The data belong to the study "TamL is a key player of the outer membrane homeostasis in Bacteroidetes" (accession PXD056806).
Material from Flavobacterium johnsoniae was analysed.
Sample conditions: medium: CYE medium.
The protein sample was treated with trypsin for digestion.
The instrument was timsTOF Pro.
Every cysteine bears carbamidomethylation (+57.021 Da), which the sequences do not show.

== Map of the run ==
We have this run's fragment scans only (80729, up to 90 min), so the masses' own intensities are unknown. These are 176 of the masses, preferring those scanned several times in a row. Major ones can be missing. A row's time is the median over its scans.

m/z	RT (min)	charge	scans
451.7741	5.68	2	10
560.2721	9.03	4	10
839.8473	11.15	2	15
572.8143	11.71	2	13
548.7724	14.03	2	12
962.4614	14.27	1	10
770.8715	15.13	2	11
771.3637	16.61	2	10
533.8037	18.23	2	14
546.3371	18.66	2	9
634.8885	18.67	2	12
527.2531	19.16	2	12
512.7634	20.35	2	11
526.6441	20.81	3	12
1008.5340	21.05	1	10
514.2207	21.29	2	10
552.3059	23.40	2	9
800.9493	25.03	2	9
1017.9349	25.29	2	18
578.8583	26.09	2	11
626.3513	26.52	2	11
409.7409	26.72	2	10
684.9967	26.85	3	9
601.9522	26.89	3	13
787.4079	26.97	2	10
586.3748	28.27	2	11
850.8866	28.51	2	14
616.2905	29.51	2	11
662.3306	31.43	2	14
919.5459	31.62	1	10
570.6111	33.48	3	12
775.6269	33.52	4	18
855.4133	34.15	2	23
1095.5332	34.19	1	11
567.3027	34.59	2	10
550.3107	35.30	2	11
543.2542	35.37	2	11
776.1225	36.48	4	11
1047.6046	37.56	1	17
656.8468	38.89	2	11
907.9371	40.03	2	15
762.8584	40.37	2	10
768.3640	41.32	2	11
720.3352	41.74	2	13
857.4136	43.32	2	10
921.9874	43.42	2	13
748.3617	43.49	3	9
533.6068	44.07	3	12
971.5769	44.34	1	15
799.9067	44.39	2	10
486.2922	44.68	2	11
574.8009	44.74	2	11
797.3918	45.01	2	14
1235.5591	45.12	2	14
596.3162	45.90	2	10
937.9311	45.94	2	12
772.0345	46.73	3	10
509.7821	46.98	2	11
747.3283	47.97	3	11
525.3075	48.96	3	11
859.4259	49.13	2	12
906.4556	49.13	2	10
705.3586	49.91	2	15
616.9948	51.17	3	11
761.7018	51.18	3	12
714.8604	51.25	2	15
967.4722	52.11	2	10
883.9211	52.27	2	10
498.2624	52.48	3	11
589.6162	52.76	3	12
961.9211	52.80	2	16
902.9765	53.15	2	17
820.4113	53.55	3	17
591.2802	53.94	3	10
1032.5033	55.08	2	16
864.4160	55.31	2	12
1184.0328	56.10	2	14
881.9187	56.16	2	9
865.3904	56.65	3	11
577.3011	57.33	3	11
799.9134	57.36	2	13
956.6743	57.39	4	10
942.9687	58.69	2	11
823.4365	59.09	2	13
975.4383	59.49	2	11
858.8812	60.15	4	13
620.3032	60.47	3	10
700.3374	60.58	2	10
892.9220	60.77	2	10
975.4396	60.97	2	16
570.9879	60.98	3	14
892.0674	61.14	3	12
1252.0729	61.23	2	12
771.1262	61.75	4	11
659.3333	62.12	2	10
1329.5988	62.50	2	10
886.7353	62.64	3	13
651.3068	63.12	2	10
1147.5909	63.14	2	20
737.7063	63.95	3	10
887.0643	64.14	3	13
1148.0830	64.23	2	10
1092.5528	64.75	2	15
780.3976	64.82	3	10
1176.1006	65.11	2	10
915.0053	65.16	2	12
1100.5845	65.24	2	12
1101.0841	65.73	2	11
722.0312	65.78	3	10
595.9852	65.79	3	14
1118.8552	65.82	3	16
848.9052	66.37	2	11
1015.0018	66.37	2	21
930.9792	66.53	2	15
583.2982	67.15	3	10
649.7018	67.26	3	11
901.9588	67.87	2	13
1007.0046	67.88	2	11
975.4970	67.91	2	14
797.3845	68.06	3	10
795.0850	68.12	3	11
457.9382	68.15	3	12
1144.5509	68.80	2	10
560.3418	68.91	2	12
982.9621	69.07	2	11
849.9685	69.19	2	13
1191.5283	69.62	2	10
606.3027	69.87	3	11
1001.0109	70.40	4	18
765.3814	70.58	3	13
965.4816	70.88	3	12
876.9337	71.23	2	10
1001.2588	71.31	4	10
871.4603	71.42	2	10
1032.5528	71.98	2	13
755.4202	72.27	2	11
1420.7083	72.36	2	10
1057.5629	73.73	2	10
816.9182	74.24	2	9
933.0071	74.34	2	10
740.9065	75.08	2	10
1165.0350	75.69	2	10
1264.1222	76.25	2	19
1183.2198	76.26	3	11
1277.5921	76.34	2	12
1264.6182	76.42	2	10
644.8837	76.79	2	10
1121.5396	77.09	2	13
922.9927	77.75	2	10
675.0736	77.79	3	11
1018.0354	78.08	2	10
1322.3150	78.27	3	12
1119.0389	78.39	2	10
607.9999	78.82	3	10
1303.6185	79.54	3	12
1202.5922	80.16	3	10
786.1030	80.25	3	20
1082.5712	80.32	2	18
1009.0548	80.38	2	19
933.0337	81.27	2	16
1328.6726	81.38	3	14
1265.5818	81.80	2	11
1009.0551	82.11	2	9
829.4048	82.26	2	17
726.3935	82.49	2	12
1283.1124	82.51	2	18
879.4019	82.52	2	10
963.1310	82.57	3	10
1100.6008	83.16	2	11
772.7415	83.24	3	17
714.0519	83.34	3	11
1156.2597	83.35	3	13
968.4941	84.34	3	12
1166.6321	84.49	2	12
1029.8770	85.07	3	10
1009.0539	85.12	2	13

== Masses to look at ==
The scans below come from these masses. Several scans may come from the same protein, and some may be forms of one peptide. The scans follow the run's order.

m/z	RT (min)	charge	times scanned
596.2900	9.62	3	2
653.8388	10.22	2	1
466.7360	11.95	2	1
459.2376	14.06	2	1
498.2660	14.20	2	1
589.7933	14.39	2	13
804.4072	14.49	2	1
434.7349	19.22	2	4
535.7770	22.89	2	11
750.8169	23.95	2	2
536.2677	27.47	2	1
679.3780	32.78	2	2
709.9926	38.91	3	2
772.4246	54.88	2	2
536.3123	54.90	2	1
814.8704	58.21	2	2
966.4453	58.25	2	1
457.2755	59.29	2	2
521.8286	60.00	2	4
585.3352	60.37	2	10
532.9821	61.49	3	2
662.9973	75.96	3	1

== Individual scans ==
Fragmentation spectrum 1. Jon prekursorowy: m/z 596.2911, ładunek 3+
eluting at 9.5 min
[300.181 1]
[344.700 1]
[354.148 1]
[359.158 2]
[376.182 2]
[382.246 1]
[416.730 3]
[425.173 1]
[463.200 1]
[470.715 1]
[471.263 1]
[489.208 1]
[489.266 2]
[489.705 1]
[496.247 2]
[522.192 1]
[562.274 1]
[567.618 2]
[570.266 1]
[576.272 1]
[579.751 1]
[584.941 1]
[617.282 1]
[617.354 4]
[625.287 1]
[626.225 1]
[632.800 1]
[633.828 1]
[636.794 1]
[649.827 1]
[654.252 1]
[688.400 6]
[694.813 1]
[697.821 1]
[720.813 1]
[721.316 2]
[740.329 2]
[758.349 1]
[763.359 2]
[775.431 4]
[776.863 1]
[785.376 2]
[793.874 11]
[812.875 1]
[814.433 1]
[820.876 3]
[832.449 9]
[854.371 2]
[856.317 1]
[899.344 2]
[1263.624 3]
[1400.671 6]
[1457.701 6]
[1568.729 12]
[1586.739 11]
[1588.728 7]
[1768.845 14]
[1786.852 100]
Best match: SIEGHTDNTGSAKINDK (99%)
Protein: OmpA/MotB domain protein (Fjoh_0697, A5FM39)
Assignments: 376.182 y3 | 489.266 y4 | 617.354 y5 | 688.400 y6 | 344.700 y6^2+ | 775.431 y7 | 832.449 y8 | 416.730 y8^2+ | 1263.624 y12 | 1400.671 y13 | 1457.701 y14 | 1586.739 y15 | 793.874 y15^2+ | 625.287 b6 | 740.329 b7 | 854.371 b8 | 763.359 b15^2+ | 820.876 b16^2+ | 359.158 y3-NH3 | 471.263 y4-H2O | 300.181 y5-H2O^2+ | 814.433 y8-H2O | 1568.729 y15-H2O | 697.821 b14-NH3^2+ | 1786.852 parent

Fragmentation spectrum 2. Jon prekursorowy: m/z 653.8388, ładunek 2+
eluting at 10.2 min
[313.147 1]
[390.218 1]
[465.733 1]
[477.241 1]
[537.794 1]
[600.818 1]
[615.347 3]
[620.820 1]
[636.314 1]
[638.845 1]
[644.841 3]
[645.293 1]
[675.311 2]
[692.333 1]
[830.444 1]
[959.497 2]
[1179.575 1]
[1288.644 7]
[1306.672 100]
Best match: KGFGSSQPVASNK (85%)
Protein: OmpA/MotB domain protein (Fjoh_0697, A5FM39)
Assignments: 615.347 y6 | 830.444 y8 | 390.218 b4 | 477.241 b5 | 692.333 b7 | 959.497 b10 | 675.311 b7-NH3 | 644.841 parent-H2O^2+ | 1306.672 parent

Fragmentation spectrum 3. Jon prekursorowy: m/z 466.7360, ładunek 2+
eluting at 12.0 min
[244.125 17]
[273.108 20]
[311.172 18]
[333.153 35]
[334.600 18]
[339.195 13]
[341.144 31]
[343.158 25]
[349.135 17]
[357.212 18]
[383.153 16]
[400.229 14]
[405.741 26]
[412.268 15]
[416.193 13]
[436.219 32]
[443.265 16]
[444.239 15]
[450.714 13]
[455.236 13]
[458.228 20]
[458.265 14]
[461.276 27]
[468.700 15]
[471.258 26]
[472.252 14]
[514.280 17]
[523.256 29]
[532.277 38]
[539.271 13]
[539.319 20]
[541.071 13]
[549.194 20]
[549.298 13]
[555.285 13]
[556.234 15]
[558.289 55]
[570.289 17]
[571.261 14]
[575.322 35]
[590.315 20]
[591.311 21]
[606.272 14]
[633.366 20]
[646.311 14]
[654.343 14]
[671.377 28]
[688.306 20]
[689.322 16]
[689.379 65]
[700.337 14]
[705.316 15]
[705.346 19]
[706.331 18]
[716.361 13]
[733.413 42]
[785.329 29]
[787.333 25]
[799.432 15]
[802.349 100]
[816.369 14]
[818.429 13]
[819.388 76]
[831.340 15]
Best match: INDKLSQD (99%)
Protein: OmpA/MotB domain protein (Fjoh_0697, A5FM39)
Assignments: 349.135 y3 | 590.315 y5 | 705.346 y6 | 819.388 y7 | 343.158 b3 | 471.258 b4 | 671.377 b6 | 799.432 b7 | 688.306 y6-NH3 | 802.349 y7-NH3 | 654.343 b6-NH3 | 443.265 a4 | 458.228 parent-NH3^2+ | 357.212 internal DKL

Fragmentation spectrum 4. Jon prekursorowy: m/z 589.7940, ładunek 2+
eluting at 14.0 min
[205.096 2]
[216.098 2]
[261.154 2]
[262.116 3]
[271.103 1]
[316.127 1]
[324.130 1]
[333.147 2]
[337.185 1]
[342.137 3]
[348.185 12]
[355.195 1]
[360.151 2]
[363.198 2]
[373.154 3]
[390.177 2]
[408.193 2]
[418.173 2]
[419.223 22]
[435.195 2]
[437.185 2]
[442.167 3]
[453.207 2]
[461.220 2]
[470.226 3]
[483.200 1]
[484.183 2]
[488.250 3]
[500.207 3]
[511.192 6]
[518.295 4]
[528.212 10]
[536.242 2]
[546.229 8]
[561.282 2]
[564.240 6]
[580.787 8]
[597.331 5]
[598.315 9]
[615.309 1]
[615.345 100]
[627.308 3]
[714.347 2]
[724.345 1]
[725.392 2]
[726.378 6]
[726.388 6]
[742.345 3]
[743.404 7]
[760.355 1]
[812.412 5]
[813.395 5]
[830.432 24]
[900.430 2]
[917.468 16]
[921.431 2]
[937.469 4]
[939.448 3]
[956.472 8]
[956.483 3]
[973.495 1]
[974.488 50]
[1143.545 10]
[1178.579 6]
Relative to scan 2, the neutral mass is about 128.09 Da lighter. Shared peaks include that scan's y6 and y8. Moved by the same mass: that scan's b7 to 564.240 (b6 here).
Best match: GFGSSQPVASNK (99%)
Protein: OmpA/MotB domain protein (Fjoh_0697, A5FM39)
Assignments: 261.154 y2 | 348.185 y3 | 419.223 y4 | 518.295 y5 | 615.345 y6 | 743.404 y7 | 830.432 y8 | 917.468 y9 | 974.488 y10 | 561.282 y11^2+ | 205.096 b2 | 262.116 b3 | 564.240 b6 | 760.355 b8 | 597.331 y6-H2O | 598.315 y6-NH3 | 725.392 y7-H2O | 726.378 y7-NH3 | 363.198 y7-H2O^2+ | 812.412 y8-H2O | 956.483 y10-H2O | 418.173 b5-H2O | 546.229 b6-H2O | 742.345 b8-H2O | 813.395 b9-H2O | 900.430 b10-H2O | 536.242 a6 | 580.787 parent-H2O^2+ | 1178.579 parent | 216.098 internal SQ | 355.195 internal PVAS | 360.151 internal GSSQ

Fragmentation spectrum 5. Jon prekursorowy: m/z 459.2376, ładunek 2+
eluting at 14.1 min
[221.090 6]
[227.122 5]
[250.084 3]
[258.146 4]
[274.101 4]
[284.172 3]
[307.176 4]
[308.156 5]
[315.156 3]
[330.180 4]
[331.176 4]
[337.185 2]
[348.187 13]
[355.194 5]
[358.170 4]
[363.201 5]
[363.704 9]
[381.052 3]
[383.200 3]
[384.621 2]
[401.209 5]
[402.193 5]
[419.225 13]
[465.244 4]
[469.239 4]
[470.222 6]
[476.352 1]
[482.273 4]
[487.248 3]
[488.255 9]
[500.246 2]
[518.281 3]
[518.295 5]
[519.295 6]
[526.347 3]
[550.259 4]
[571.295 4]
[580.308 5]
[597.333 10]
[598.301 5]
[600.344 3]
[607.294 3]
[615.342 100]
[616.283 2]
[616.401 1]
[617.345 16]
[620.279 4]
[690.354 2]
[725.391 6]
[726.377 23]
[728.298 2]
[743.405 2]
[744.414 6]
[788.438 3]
Against scan 4, the neutral mass is about 261.11 Da lighter. Shared peaks include scan 4's y3, y4, y5, y6 and y7.
Best match: SSQPVASNK (99%)
Protein: OmpA/MotB domain protein (Fjoh_0697, A5FM39)
Assignments: 348.187 y3 | 419.225 y4 | 518.295 y5 | 615.342 y6 | 743.405 y7 | 330.180 y3-H2O | 401.209 y4-H2O | 402.193 y4-NH3 | 597.333 y6-H2O | 725.391 y7-H2O | 726.377 y7-NH3 | 363.201 y7-H2O^2+ | 258.146 internal VAS | 355.194 internal PVAS | 469.239 internal PVASN

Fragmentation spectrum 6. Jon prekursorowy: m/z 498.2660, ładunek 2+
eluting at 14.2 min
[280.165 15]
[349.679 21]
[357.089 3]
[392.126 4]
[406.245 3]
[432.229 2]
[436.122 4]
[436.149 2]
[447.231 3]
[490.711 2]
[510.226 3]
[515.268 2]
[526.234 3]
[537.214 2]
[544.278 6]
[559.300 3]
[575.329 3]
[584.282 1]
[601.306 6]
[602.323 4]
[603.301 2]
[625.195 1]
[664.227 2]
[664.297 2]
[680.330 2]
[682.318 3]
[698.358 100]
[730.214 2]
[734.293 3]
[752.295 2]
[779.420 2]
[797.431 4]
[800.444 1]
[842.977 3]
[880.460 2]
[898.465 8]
Best match: PTVPGPASNR (99%)
Protein: OmpA/MotB domain protein (Fjoh_0697, A5FM39)
Assignments: 447.231 y4 | 544.278 y5 | 601.306 y6 | 698.358 y7 | 349.679 y7^2+ | 797.431 y8 | 898.465 y9 | 584.282 y6-NH3 | 779.420 y8-H2O | 880.460 y9-H2O | 280.165 b3-H2O | 602.323 b7-H2O

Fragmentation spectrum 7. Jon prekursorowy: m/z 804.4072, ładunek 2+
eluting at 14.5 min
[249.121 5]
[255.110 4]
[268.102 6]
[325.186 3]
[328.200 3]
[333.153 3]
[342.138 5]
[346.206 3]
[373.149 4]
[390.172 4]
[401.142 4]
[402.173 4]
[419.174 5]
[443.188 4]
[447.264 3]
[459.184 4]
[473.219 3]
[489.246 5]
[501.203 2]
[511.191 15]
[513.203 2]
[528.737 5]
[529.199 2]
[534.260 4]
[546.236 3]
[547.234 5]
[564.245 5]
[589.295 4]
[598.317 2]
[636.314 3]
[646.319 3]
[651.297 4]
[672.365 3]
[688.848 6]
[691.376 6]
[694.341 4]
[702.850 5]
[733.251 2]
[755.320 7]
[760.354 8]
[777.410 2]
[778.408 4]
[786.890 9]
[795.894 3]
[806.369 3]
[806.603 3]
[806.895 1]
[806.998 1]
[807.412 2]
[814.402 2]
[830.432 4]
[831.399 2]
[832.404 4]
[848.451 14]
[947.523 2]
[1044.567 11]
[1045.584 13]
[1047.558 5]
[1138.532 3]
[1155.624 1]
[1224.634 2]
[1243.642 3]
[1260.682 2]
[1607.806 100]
Compared with scan 4, the neutral mass is about 429.23 Da heavier. Recurring here: scan 4's b6 and b8. Moved by the same mass: that scan's y3 to 777.410 (y8 here), y4 to 848.451 (y9 here), y5 to 947.523 (y10 here), y6 to 1044.567 (y11 here).
Best match: GFGSSQPVASN[Deamidated]KTAAGK (80%)
Protein: OmpA/MotB domain protein (Fjoh_0697, A5FM39), if the peptide is right
Assignments: 346.206 y4 | 447.264 y5 | 777.410 y8 | 848.451 y9 | 947.523 y10 | 1044.567 y11 | 564.245 b6 | 760.354 b8 | 831.399 b9 | 702.850 b15^2+ | 328.200 y4-H2O | 672.365 y7-H2O | 830.432 y9-H2O | 546.236 b6-H2O | 694.341 b15-NH3^2+ | 795.894 parent-NH3^2+ | 1607.806 parent | 325.186 internal QPV | 598.317 internal PVASN[Deamidated]K

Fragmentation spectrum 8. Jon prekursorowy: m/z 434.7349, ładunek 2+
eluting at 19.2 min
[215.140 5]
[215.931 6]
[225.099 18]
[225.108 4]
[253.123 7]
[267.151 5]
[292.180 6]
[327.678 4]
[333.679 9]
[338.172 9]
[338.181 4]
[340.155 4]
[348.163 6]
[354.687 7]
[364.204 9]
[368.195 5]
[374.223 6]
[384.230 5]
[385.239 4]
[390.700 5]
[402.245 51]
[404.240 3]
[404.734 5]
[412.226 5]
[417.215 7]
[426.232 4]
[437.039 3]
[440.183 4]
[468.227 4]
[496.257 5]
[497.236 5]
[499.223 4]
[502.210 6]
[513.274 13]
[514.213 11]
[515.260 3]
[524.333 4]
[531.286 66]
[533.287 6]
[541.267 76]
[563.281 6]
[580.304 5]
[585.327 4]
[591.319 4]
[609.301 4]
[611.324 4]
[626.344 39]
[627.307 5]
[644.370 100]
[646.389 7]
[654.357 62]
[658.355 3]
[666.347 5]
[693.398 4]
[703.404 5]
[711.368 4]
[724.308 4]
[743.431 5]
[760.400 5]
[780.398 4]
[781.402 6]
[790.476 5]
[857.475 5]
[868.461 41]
Best match: unknown

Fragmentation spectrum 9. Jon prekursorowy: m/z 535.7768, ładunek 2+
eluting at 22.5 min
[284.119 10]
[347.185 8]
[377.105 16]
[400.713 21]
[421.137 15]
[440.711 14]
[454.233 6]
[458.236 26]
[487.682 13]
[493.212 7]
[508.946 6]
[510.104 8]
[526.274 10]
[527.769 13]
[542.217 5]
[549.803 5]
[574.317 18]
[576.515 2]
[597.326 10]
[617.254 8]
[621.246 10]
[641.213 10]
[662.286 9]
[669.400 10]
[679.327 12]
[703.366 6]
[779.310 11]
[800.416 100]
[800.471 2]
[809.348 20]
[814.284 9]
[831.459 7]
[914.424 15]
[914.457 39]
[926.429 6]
Best match: GVNPENLEAK (90%)
Protein: OmpA/MotB domain protein (Fjoh_0697, A5FM39)
Assignments: 574.317 y5 | 703.366 y6 | 800.416 y7 | 400.713 y7^2+ | 914.457 y8 | 454.233 internal PENL

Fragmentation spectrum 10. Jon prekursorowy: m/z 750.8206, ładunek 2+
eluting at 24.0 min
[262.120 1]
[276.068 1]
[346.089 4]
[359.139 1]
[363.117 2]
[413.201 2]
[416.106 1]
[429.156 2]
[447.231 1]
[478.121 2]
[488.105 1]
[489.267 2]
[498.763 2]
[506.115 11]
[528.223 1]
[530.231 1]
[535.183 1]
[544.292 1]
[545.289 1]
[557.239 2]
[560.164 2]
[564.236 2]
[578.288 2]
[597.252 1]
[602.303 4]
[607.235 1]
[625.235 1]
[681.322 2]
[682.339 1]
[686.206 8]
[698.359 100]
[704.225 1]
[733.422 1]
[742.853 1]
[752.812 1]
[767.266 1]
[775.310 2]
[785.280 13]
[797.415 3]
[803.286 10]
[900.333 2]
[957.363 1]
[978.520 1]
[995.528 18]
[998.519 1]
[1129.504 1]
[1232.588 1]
Compared with scan 6, the neutral mass is about 505.11 Da heavier. Recurring here: scan 6's y4, y5, y7 and y8.
Best match: DDDCPTVPGPASNR (99%)
Protein: OmpA/MotB domain protein (Fjoh_0697, A5FM39)
Assignments: 447.231 y4 | 544.292 y5 | 698.359 y7 | 797.415 y8 | 995.528 y10 | 578.288 y11^2+ | 346.089 b3 | 506.115 b4 | 704.225 b6 | 803.286 b7 | 900.333 b8 | 957.363 b9 | 681.322 y7-NH3 | 978.520 y10-NH3 | 489.267 y10-H2O^2+ | 488.105 b4-H2O | 686.206 b6-H2O | 785.280 b7-H2O | 478.121 a4 | 359.139 internal CPT

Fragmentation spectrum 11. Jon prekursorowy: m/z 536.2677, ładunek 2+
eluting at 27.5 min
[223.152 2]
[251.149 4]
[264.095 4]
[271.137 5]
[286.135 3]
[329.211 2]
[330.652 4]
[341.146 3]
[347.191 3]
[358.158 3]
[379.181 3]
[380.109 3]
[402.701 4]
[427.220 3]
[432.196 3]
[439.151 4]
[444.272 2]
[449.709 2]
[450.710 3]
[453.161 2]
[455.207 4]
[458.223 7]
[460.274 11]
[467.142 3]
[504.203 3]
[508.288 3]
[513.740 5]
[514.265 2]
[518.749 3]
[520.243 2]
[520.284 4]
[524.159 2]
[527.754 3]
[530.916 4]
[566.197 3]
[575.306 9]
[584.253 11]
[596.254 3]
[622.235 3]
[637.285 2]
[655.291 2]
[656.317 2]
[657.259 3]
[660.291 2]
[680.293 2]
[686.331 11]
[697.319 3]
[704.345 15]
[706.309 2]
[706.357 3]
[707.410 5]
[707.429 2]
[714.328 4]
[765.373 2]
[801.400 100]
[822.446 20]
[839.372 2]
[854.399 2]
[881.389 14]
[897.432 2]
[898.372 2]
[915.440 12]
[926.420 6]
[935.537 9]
Against scan 9, this peptide measures about 0.98 Da heavier. Moved by the same mass: that scan's y5 to 575.306, y6 to 704.345, y7 to 801.400, y8 to 915.440.
Best match: GVNPEN[Deamidated]LEAK (99%)
Protein: OmpA/MotB domain protein (Fjoh_0697, A5FM39)
Assignments: 347.191 y3 | 460.274 y4 | 575.306 y5 | 704.345 y6 | 801.400 y7 | 915.440 y8 | 458.223 y8^2+ | 271.137 b3 | 854.399 b8 | 686.331 y6-H2O | 897.432 y8-H2O | 449.709 y8-NH3^2+ | 527.754 parent-NH3^2+ | 341.146 internal NPE | 358.158 internal EN[Deamidated]L | 584.253 internal PEN[Deamidated]LE | 655.291 internal PEN[Deamidated]LEA

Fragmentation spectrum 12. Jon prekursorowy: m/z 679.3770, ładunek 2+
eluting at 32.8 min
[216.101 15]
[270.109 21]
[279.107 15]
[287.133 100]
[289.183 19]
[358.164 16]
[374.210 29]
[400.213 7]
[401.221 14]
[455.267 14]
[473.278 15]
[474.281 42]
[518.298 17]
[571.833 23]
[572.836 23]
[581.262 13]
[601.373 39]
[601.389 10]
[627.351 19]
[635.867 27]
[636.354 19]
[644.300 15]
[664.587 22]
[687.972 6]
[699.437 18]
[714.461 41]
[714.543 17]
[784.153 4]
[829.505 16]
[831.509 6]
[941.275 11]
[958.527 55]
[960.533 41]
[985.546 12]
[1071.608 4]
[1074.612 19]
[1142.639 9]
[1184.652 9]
Best match: SQALEDLKVQAR (99%)
Protein: OmpA/MotB domain protein (Fjoh_0697, A5FM39)
Assignments: 374.210 y3 | 473.278 y4 | 601.373 y5 | 714.461 y6 | 829.505 y7 | 958.527 y8 | 1071.608 y9 | 1142.639 y10 | 571.833 y10^2+ | 635.867 y11^2+ | 216.101 b2 | 287.133 b3 | 400.213 b4 | 644.300 b6 | 455.267 y4-H2O | 627.351 y11-NH3^2+ | 270.109 b3-NH3

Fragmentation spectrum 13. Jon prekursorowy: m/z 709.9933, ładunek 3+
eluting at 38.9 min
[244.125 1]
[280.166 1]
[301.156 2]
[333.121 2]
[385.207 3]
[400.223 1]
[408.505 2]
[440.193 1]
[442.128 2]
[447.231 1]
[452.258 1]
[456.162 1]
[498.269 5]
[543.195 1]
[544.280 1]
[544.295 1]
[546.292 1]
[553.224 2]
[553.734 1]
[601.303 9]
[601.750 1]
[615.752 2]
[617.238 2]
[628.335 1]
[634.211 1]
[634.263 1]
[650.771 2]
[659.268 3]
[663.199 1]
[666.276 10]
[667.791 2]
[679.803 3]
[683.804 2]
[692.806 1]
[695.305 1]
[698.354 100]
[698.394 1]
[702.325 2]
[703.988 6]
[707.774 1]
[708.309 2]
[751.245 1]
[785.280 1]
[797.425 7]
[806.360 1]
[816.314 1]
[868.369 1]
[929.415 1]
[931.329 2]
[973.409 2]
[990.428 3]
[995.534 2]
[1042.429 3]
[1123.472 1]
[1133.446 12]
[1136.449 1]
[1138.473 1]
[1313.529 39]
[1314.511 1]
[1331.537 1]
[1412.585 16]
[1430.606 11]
Relative to scan 10, this peptide measures about 627.33 Da heavier. The peaks in common include scan 10's y4, y5, y7, y8 and y10. Moved by the same mass: scan 10's b3 to 973.409 (b9 here), b4 to 1133.446 (b10 here), b6 to 1331.537 (b12 here), b7 to 1430.606 (b13 here).
Best match: DGVLDKDDDCPTVPGPASNR (99%)
Protein: OmpA/MotB domain protein (Fjoh_0697, A5FM39)
Assignments: 447.231 y4 | 544.280 y5 | 601.303 y6 | 301.156 y6^2+ | 698.354 y7 | 797.425 y8 | 995.534 y10 | 498.269 y10^2+ | 385.207 b4 | 628.335 b6 | 973.409 b9 | 1133.446 b10 | 615.752 b11^2+ | 1331.537 b12 | 666.276 b12^2+ | 1430.606 b13 | 806.360 y15-NH3^2+ | 1313.529 b12-H2O | 1314.511 b12-NH3 | 1412.585 b13-H2O | 868.369 b17-NH3^2+ | 244.125 a3 | 703.988 parent-H2O^3+

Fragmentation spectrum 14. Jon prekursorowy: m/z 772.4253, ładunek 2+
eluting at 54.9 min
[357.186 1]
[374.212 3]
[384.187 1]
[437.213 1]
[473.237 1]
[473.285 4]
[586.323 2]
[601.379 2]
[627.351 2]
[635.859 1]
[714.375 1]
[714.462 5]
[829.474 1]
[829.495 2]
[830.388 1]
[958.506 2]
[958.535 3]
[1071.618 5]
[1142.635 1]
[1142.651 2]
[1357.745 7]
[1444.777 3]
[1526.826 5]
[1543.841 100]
Against scan 12, this peptide measures about 186.10 Da heavier. The peaks in common include scan 12's y4, y5, y6, y7, y8, y9, y10 and y11^2+. Shifted by that mass: scan 12's b3 to 473.237 (b5 here), b4 to 586.323 (b6 here), b6 to 830.388 (b8 here).
Best match: VSSQALEDLKVQAR (99%)
Protein: OmpA/MotB domain protein (Fjoh_0697, A5FM39)
Assignments: 374.212 y3 | 473.285 y4 | 601.379 y5 | 714.462 y6 | 829.495 y7 | 958.535 y8 | 1071.618 y9 | 1142.651 y10 | 635.859 y11^2+ | 1357.745 y12 | 1444.777 y13 | 473.237 b5 | 586.323 b6 | 830.388 b8 | 357.186 y3-NH3 | 627.351 y11-NH3^2+ | 714.375 y13-NH3^2+ | 384.187 b4-H2O | 1543.841 parent

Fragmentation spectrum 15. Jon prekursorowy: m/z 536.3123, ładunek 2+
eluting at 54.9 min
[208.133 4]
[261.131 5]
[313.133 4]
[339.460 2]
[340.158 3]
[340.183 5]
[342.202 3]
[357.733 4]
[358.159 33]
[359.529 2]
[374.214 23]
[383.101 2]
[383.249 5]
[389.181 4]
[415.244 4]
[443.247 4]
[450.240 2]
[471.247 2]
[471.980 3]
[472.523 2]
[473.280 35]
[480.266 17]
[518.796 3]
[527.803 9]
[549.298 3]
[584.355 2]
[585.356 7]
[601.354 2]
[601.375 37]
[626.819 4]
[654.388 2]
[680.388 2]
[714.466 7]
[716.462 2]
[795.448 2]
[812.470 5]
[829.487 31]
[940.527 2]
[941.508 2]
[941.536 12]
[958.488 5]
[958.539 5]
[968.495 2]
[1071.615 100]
Against scan 12, the neutral mass is about 286.13 Da lighter. Recurring here: scan 12's y3, y4, y5, y6, y7 and y8.
Best match: LEDLKVQAR (99%)
Protein: OmpA/MotB domain protein (Fjoh_0697, A5FM39)
Assignments: 374.214 y3 | 473.280 y4 | 601.375 y5 | 714.466 y6 | 357.733 y6^2+ | 829.487 y7 | 415.244 y7^2+ | 958.539 y8 | 358.159 b3 | 471.247 b4 | 584.355 y5-NH3 | 812.470 y7-NH3 | 940.527 y8-H2O | 941.508 y8-NH3 | 680.388 b6-H2O | 443.247 a4 | 527.803 parent-NH3^2+ | 1071.615 parent

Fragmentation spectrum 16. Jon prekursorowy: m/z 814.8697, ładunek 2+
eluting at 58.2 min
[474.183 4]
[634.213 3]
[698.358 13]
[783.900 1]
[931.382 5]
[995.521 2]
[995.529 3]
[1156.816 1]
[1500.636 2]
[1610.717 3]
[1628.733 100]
Against scan 10, this peptide measures about 128.10 Da heavier. The peaks in common include scan 10's y7 and y10. Shifted by that mass: scan 10's b3 to 474.183 (b4 here), b4 to 634.213 (b5 here), b7 to 931.382 (b8 here).
Best match: KDDDCPTVPGPASNR (90%)
Protein: OmpA/MotB domain protein (Fjoh_0697, A5FM39)
Assignments: 698.358 y7 | 995.529 y10 | 1500.636 y14 | 474.183 b4 | 634.213 b5 | 931.382 b8 | 1628.733 parent

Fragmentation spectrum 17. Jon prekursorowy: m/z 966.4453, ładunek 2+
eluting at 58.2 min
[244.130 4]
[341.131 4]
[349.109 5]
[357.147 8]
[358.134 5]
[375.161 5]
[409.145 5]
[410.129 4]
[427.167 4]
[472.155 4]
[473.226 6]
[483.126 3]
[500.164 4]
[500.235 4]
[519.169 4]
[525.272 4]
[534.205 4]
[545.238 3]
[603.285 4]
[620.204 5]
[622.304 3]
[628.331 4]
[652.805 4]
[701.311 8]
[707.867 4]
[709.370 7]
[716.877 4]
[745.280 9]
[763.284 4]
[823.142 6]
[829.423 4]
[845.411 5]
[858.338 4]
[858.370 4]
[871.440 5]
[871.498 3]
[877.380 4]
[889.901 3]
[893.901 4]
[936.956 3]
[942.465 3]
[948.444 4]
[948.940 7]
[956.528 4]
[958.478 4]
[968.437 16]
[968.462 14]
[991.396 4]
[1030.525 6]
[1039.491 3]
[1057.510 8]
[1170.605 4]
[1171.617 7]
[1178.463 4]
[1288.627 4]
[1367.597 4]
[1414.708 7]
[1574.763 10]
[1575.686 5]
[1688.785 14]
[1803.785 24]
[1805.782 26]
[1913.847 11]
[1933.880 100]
Best match: unidentified

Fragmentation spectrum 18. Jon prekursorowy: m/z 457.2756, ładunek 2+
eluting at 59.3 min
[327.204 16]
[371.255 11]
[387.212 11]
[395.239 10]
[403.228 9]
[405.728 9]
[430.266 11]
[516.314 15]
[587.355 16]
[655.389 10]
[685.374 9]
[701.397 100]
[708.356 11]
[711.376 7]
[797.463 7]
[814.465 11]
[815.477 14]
Best match: VLNALVER (99%)
Protein: OmpA/MotB domain protein (Fjoh_0697, A5FM39)
Assignments: 403.228 y3 | 516.314 y4 | 587.355 y5 | 701.397 y6 | 814.465 y7 | 327.204 b3 | 797.463 y7-NH3

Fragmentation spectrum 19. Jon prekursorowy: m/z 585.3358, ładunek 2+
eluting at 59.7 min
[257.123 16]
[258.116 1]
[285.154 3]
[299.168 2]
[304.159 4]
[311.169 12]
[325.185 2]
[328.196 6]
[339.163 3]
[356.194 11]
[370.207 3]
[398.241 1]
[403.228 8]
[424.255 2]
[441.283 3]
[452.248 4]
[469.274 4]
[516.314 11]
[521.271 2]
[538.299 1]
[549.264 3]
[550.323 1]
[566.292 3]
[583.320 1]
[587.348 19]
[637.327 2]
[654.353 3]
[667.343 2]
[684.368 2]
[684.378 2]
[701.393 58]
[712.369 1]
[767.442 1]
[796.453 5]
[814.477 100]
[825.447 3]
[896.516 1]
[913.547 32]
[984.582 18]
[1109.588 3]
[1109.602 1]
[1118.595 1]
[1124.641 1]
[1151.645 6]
Relative to scan 18, this peptide measures about 256.12 Da heavier. The peaks in common include scan 18's y3, y4, y5, y6 and y7. Shifted by that mass: scan 18's b3 to 583.320 (b6 here).
Best match: ANAVLNALVER (99%)
Protein: OmpA/MotB domain protein (Fjoh_0697, A5FM39)
Assignments: 304.159 y2 | 403.228 y3 | 516.314 y4 | 587.348 y5 | 701.393 y6 | 814.477 y7 | 913.547 y8 | 984.582 y9 | 257.123 b3 | 356.194 b4 | 469.274 b5 | 583.320 b6 | 654.353 b7 | 767.442 b8 | 684.368 y6-NH3 | 796.453 y7-H2O | 896.516 y8-NH3 | 339.163 b4-NH3 | 452.248 b5-NH3 | 566.292 b6-NH3 | 637.327 b7-NH3 | 328.196 a4 | 441.283 a5 | 285.154 internal NAV | 299.168 internal LNA | 398.241 internal NAVL

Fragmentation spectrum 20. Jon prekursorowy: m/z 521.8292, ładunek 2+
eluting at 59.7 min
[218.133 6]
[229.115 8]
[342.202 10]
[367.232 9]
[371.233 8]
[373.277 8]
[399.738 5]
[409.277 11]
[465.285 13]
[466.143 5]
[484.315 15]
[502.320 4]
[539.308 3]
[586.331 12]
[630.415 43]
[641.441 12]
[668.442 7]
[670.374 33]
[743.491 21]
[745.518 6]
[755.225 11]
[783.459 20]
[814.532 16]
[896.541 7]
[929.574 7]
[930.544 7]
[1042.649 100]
Best match: LDAIKEILK (99%)
Protein: OmpA/MotB domain protein (Fjoh_0697, A5FM39)
Assignments: 373.277 y3 | 502.320 y4 | 630.415 y5 | 743.491 y6 | 814.532 y7 | 929.574 y8 | 465.285 y8^2+ | 229.115 b2 | 670.374 b6 | 783.459 b7 | 896.541 b8 | 484.315 y4-H2O | 1042.649 parent

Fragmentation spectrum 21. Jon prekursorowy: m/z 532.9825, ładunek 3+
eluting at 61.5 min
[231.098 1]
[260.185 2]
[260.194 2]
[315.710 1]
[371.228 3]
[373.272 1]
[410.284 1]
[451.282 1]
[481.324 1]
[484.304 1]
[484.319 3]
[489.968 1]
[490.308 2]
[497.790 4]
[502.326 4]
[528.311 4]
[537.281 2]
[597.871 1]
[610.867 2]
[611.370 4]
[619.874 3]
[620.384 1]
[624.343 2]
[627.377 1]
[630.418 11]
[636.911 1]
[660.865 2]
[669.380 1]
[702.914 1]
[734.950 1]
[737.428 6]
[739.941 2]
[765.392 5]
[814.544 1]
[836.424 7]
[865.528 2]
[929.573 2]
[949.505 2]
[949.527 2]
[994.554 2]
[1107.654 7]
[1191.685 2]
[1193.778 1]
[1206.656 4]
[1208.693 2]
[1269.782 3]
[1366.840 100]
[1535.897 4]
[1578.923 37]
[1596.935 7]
Compared with scan 20, the neutral mass is about 554.28 Da heavier. Recurring here: that scan's y4, y5, y7 and y8.
Best match: ETPARLDAIKEILK (99%)
Protein: OmpA/MotB domain protein (Fjoh_0697, A5FM39)
Assignments: 260.194 y2 | 502.326 y4 | 630.418 y5 | 315.710 y5^2+ | 814.544 y7 | 929.573 y8 | 1269.782 y11 | 1366.840 y12 | 489.968 y13^3+ | 231.098 b2 | 669.380 b12^2+ | 484.319 y4-H2O | 537.281 b5-H2O | 765.392 b7-H2O | 836.424 b8-H2O | 949.505 b9-H2O | 1206.656 b11-H2O | 660.865 b12-NH3^2+ | 1596.935 parent | 371.228 internal IKE | 624.343 internal PARLDA

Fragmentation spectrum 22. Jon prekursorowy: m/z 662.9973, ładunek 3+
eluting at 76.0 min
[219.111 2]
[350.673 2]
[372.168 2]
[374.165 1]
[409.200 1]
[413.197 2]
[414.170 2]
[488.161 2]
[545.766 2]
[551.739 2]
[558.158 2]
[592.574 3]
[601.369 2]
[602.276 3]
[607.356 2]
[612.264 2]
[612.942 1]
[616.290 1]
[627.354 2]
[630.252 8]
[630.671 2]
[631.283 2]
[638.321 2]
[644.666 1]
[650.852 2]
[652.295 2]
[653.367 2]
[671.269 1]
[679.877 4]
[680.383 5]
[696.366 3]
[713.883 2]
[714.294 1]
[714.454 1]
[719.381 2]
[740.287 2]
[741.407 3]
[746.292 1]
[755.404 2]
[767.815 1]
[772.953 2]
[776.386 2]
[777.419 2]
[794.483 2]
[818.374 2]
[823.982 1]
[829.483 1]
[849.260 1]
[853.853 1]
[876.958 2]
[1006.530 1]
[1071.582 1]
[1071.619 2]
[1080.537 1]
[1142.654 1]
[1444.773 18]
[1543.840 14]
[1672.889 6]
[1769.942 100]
Against scan 14, the neutral mass is about 443.13 Da heavier. Recurring here: scan 14's y5, y6, y7, y9, y10 and y13.
Best match: GCPEVSSQALEDLKVQAR (90%)
Protein: OmpA/MotB domain protein (Fjoh_0697, A5FM39)
Assignments: 601.369 y5 | 714.454 y6 | 829.483 y7 | 1071.619 y9 | 1142.654 y10 | 1444.773 y13 | 1543.840 y14 | 1672.889 y15 | 1769.942 y16 | 630.252 b6 | 627.354 y11-NH3^2+ | 713.883 y13-H2O^2+ | 876.958 y16-NH3^2+ | 374.165 internal SSQA

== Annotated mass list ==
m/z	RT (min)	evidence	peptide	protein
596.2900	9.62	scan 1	SIEGHTDNTGSAKINDK	OmpA/MotB domain protein (A5FM39)
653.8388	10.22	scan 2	KGFGSSQPVASNK	OmpA/MotB domain protein (A5FM39)
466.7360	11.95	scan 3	INDKLSQD	OmpA/MotB domain protein (A5FM39)
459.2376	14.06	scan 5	SSQPVASNK	OmpA/MotB domain protein (A5FM39)
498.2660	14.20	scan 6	PTVPGPASNR	OmpA/MotB domain protein (A5FM39)
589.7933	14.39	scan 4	GFGSSQPVASNK	OmpA/MotB domain protein (A5FM39)
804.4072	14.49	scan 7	GFGSSQPVASN[Deamidated]KTAAGK (uncertain)	OmpA/MotB domain protein (A5FM39), if the peptide is right
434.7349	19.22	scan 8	unknown	-
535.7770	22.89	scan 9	GVNPENLEAK	OmpA/MotB domain protein (A5FM39)
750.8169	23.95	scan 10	DDDCPTVPGPASNR	OmpA/MotB domain protein (A5FM39)
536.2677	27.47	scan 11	GVNPEN[Deamidated]LEAK	OmpA/MotB domain protein (A5FM39)
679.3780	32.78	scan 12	SQALEDLKVQAR	OmpA/MotB domain protein (A5FM39)
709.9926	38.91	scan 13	DGVLDKDDDCPTVPGPASNR	OmpA/MotB domain protein (A5FM39)
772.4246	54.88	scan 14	VSSQALEDLKVQAR	OmpA/MotB domain protein (A5FM39)
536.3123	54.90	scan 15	LEDLKVQAR	OmpA/MotB domain protein (A5FM39)
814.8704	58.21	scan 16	KDDDCPTVPGPASNR	OmpA/MotB domain protein (A5FM39)
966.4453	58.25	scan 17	unknown	-
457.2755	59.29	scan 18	VLNALVER	OmpA/MotB domain protein (A5FM39)
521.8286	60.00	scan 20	LDAIKEILK	OmpA/MotB domain protein (A5FM39)
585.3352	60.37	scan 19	ANAVLNALVER	OmpA/MotB domain protein (A5FM39)
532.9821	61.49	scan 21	ETPARLDAIKEILK	OmpA/MotB domain protein (A5FM39)
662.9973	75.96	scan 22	GCPEVSSQALEDLKVQAR	OmpA/MotB domain protein (A5FM39)

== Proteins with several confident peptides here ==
- Scans 1, 2, 3, 4, 5, 6, 9, 10, 11, 12, 13, 14, 15, 16, 18, 19, 20, 21 and 22: 18 peptides of OmpA/MotB domain protein (Fjoh_0697, A5FM39). These scans cover residues 334-371, 388-401, 409-429 and 431-463 of its 487 residues. Scan 7 may belong here too.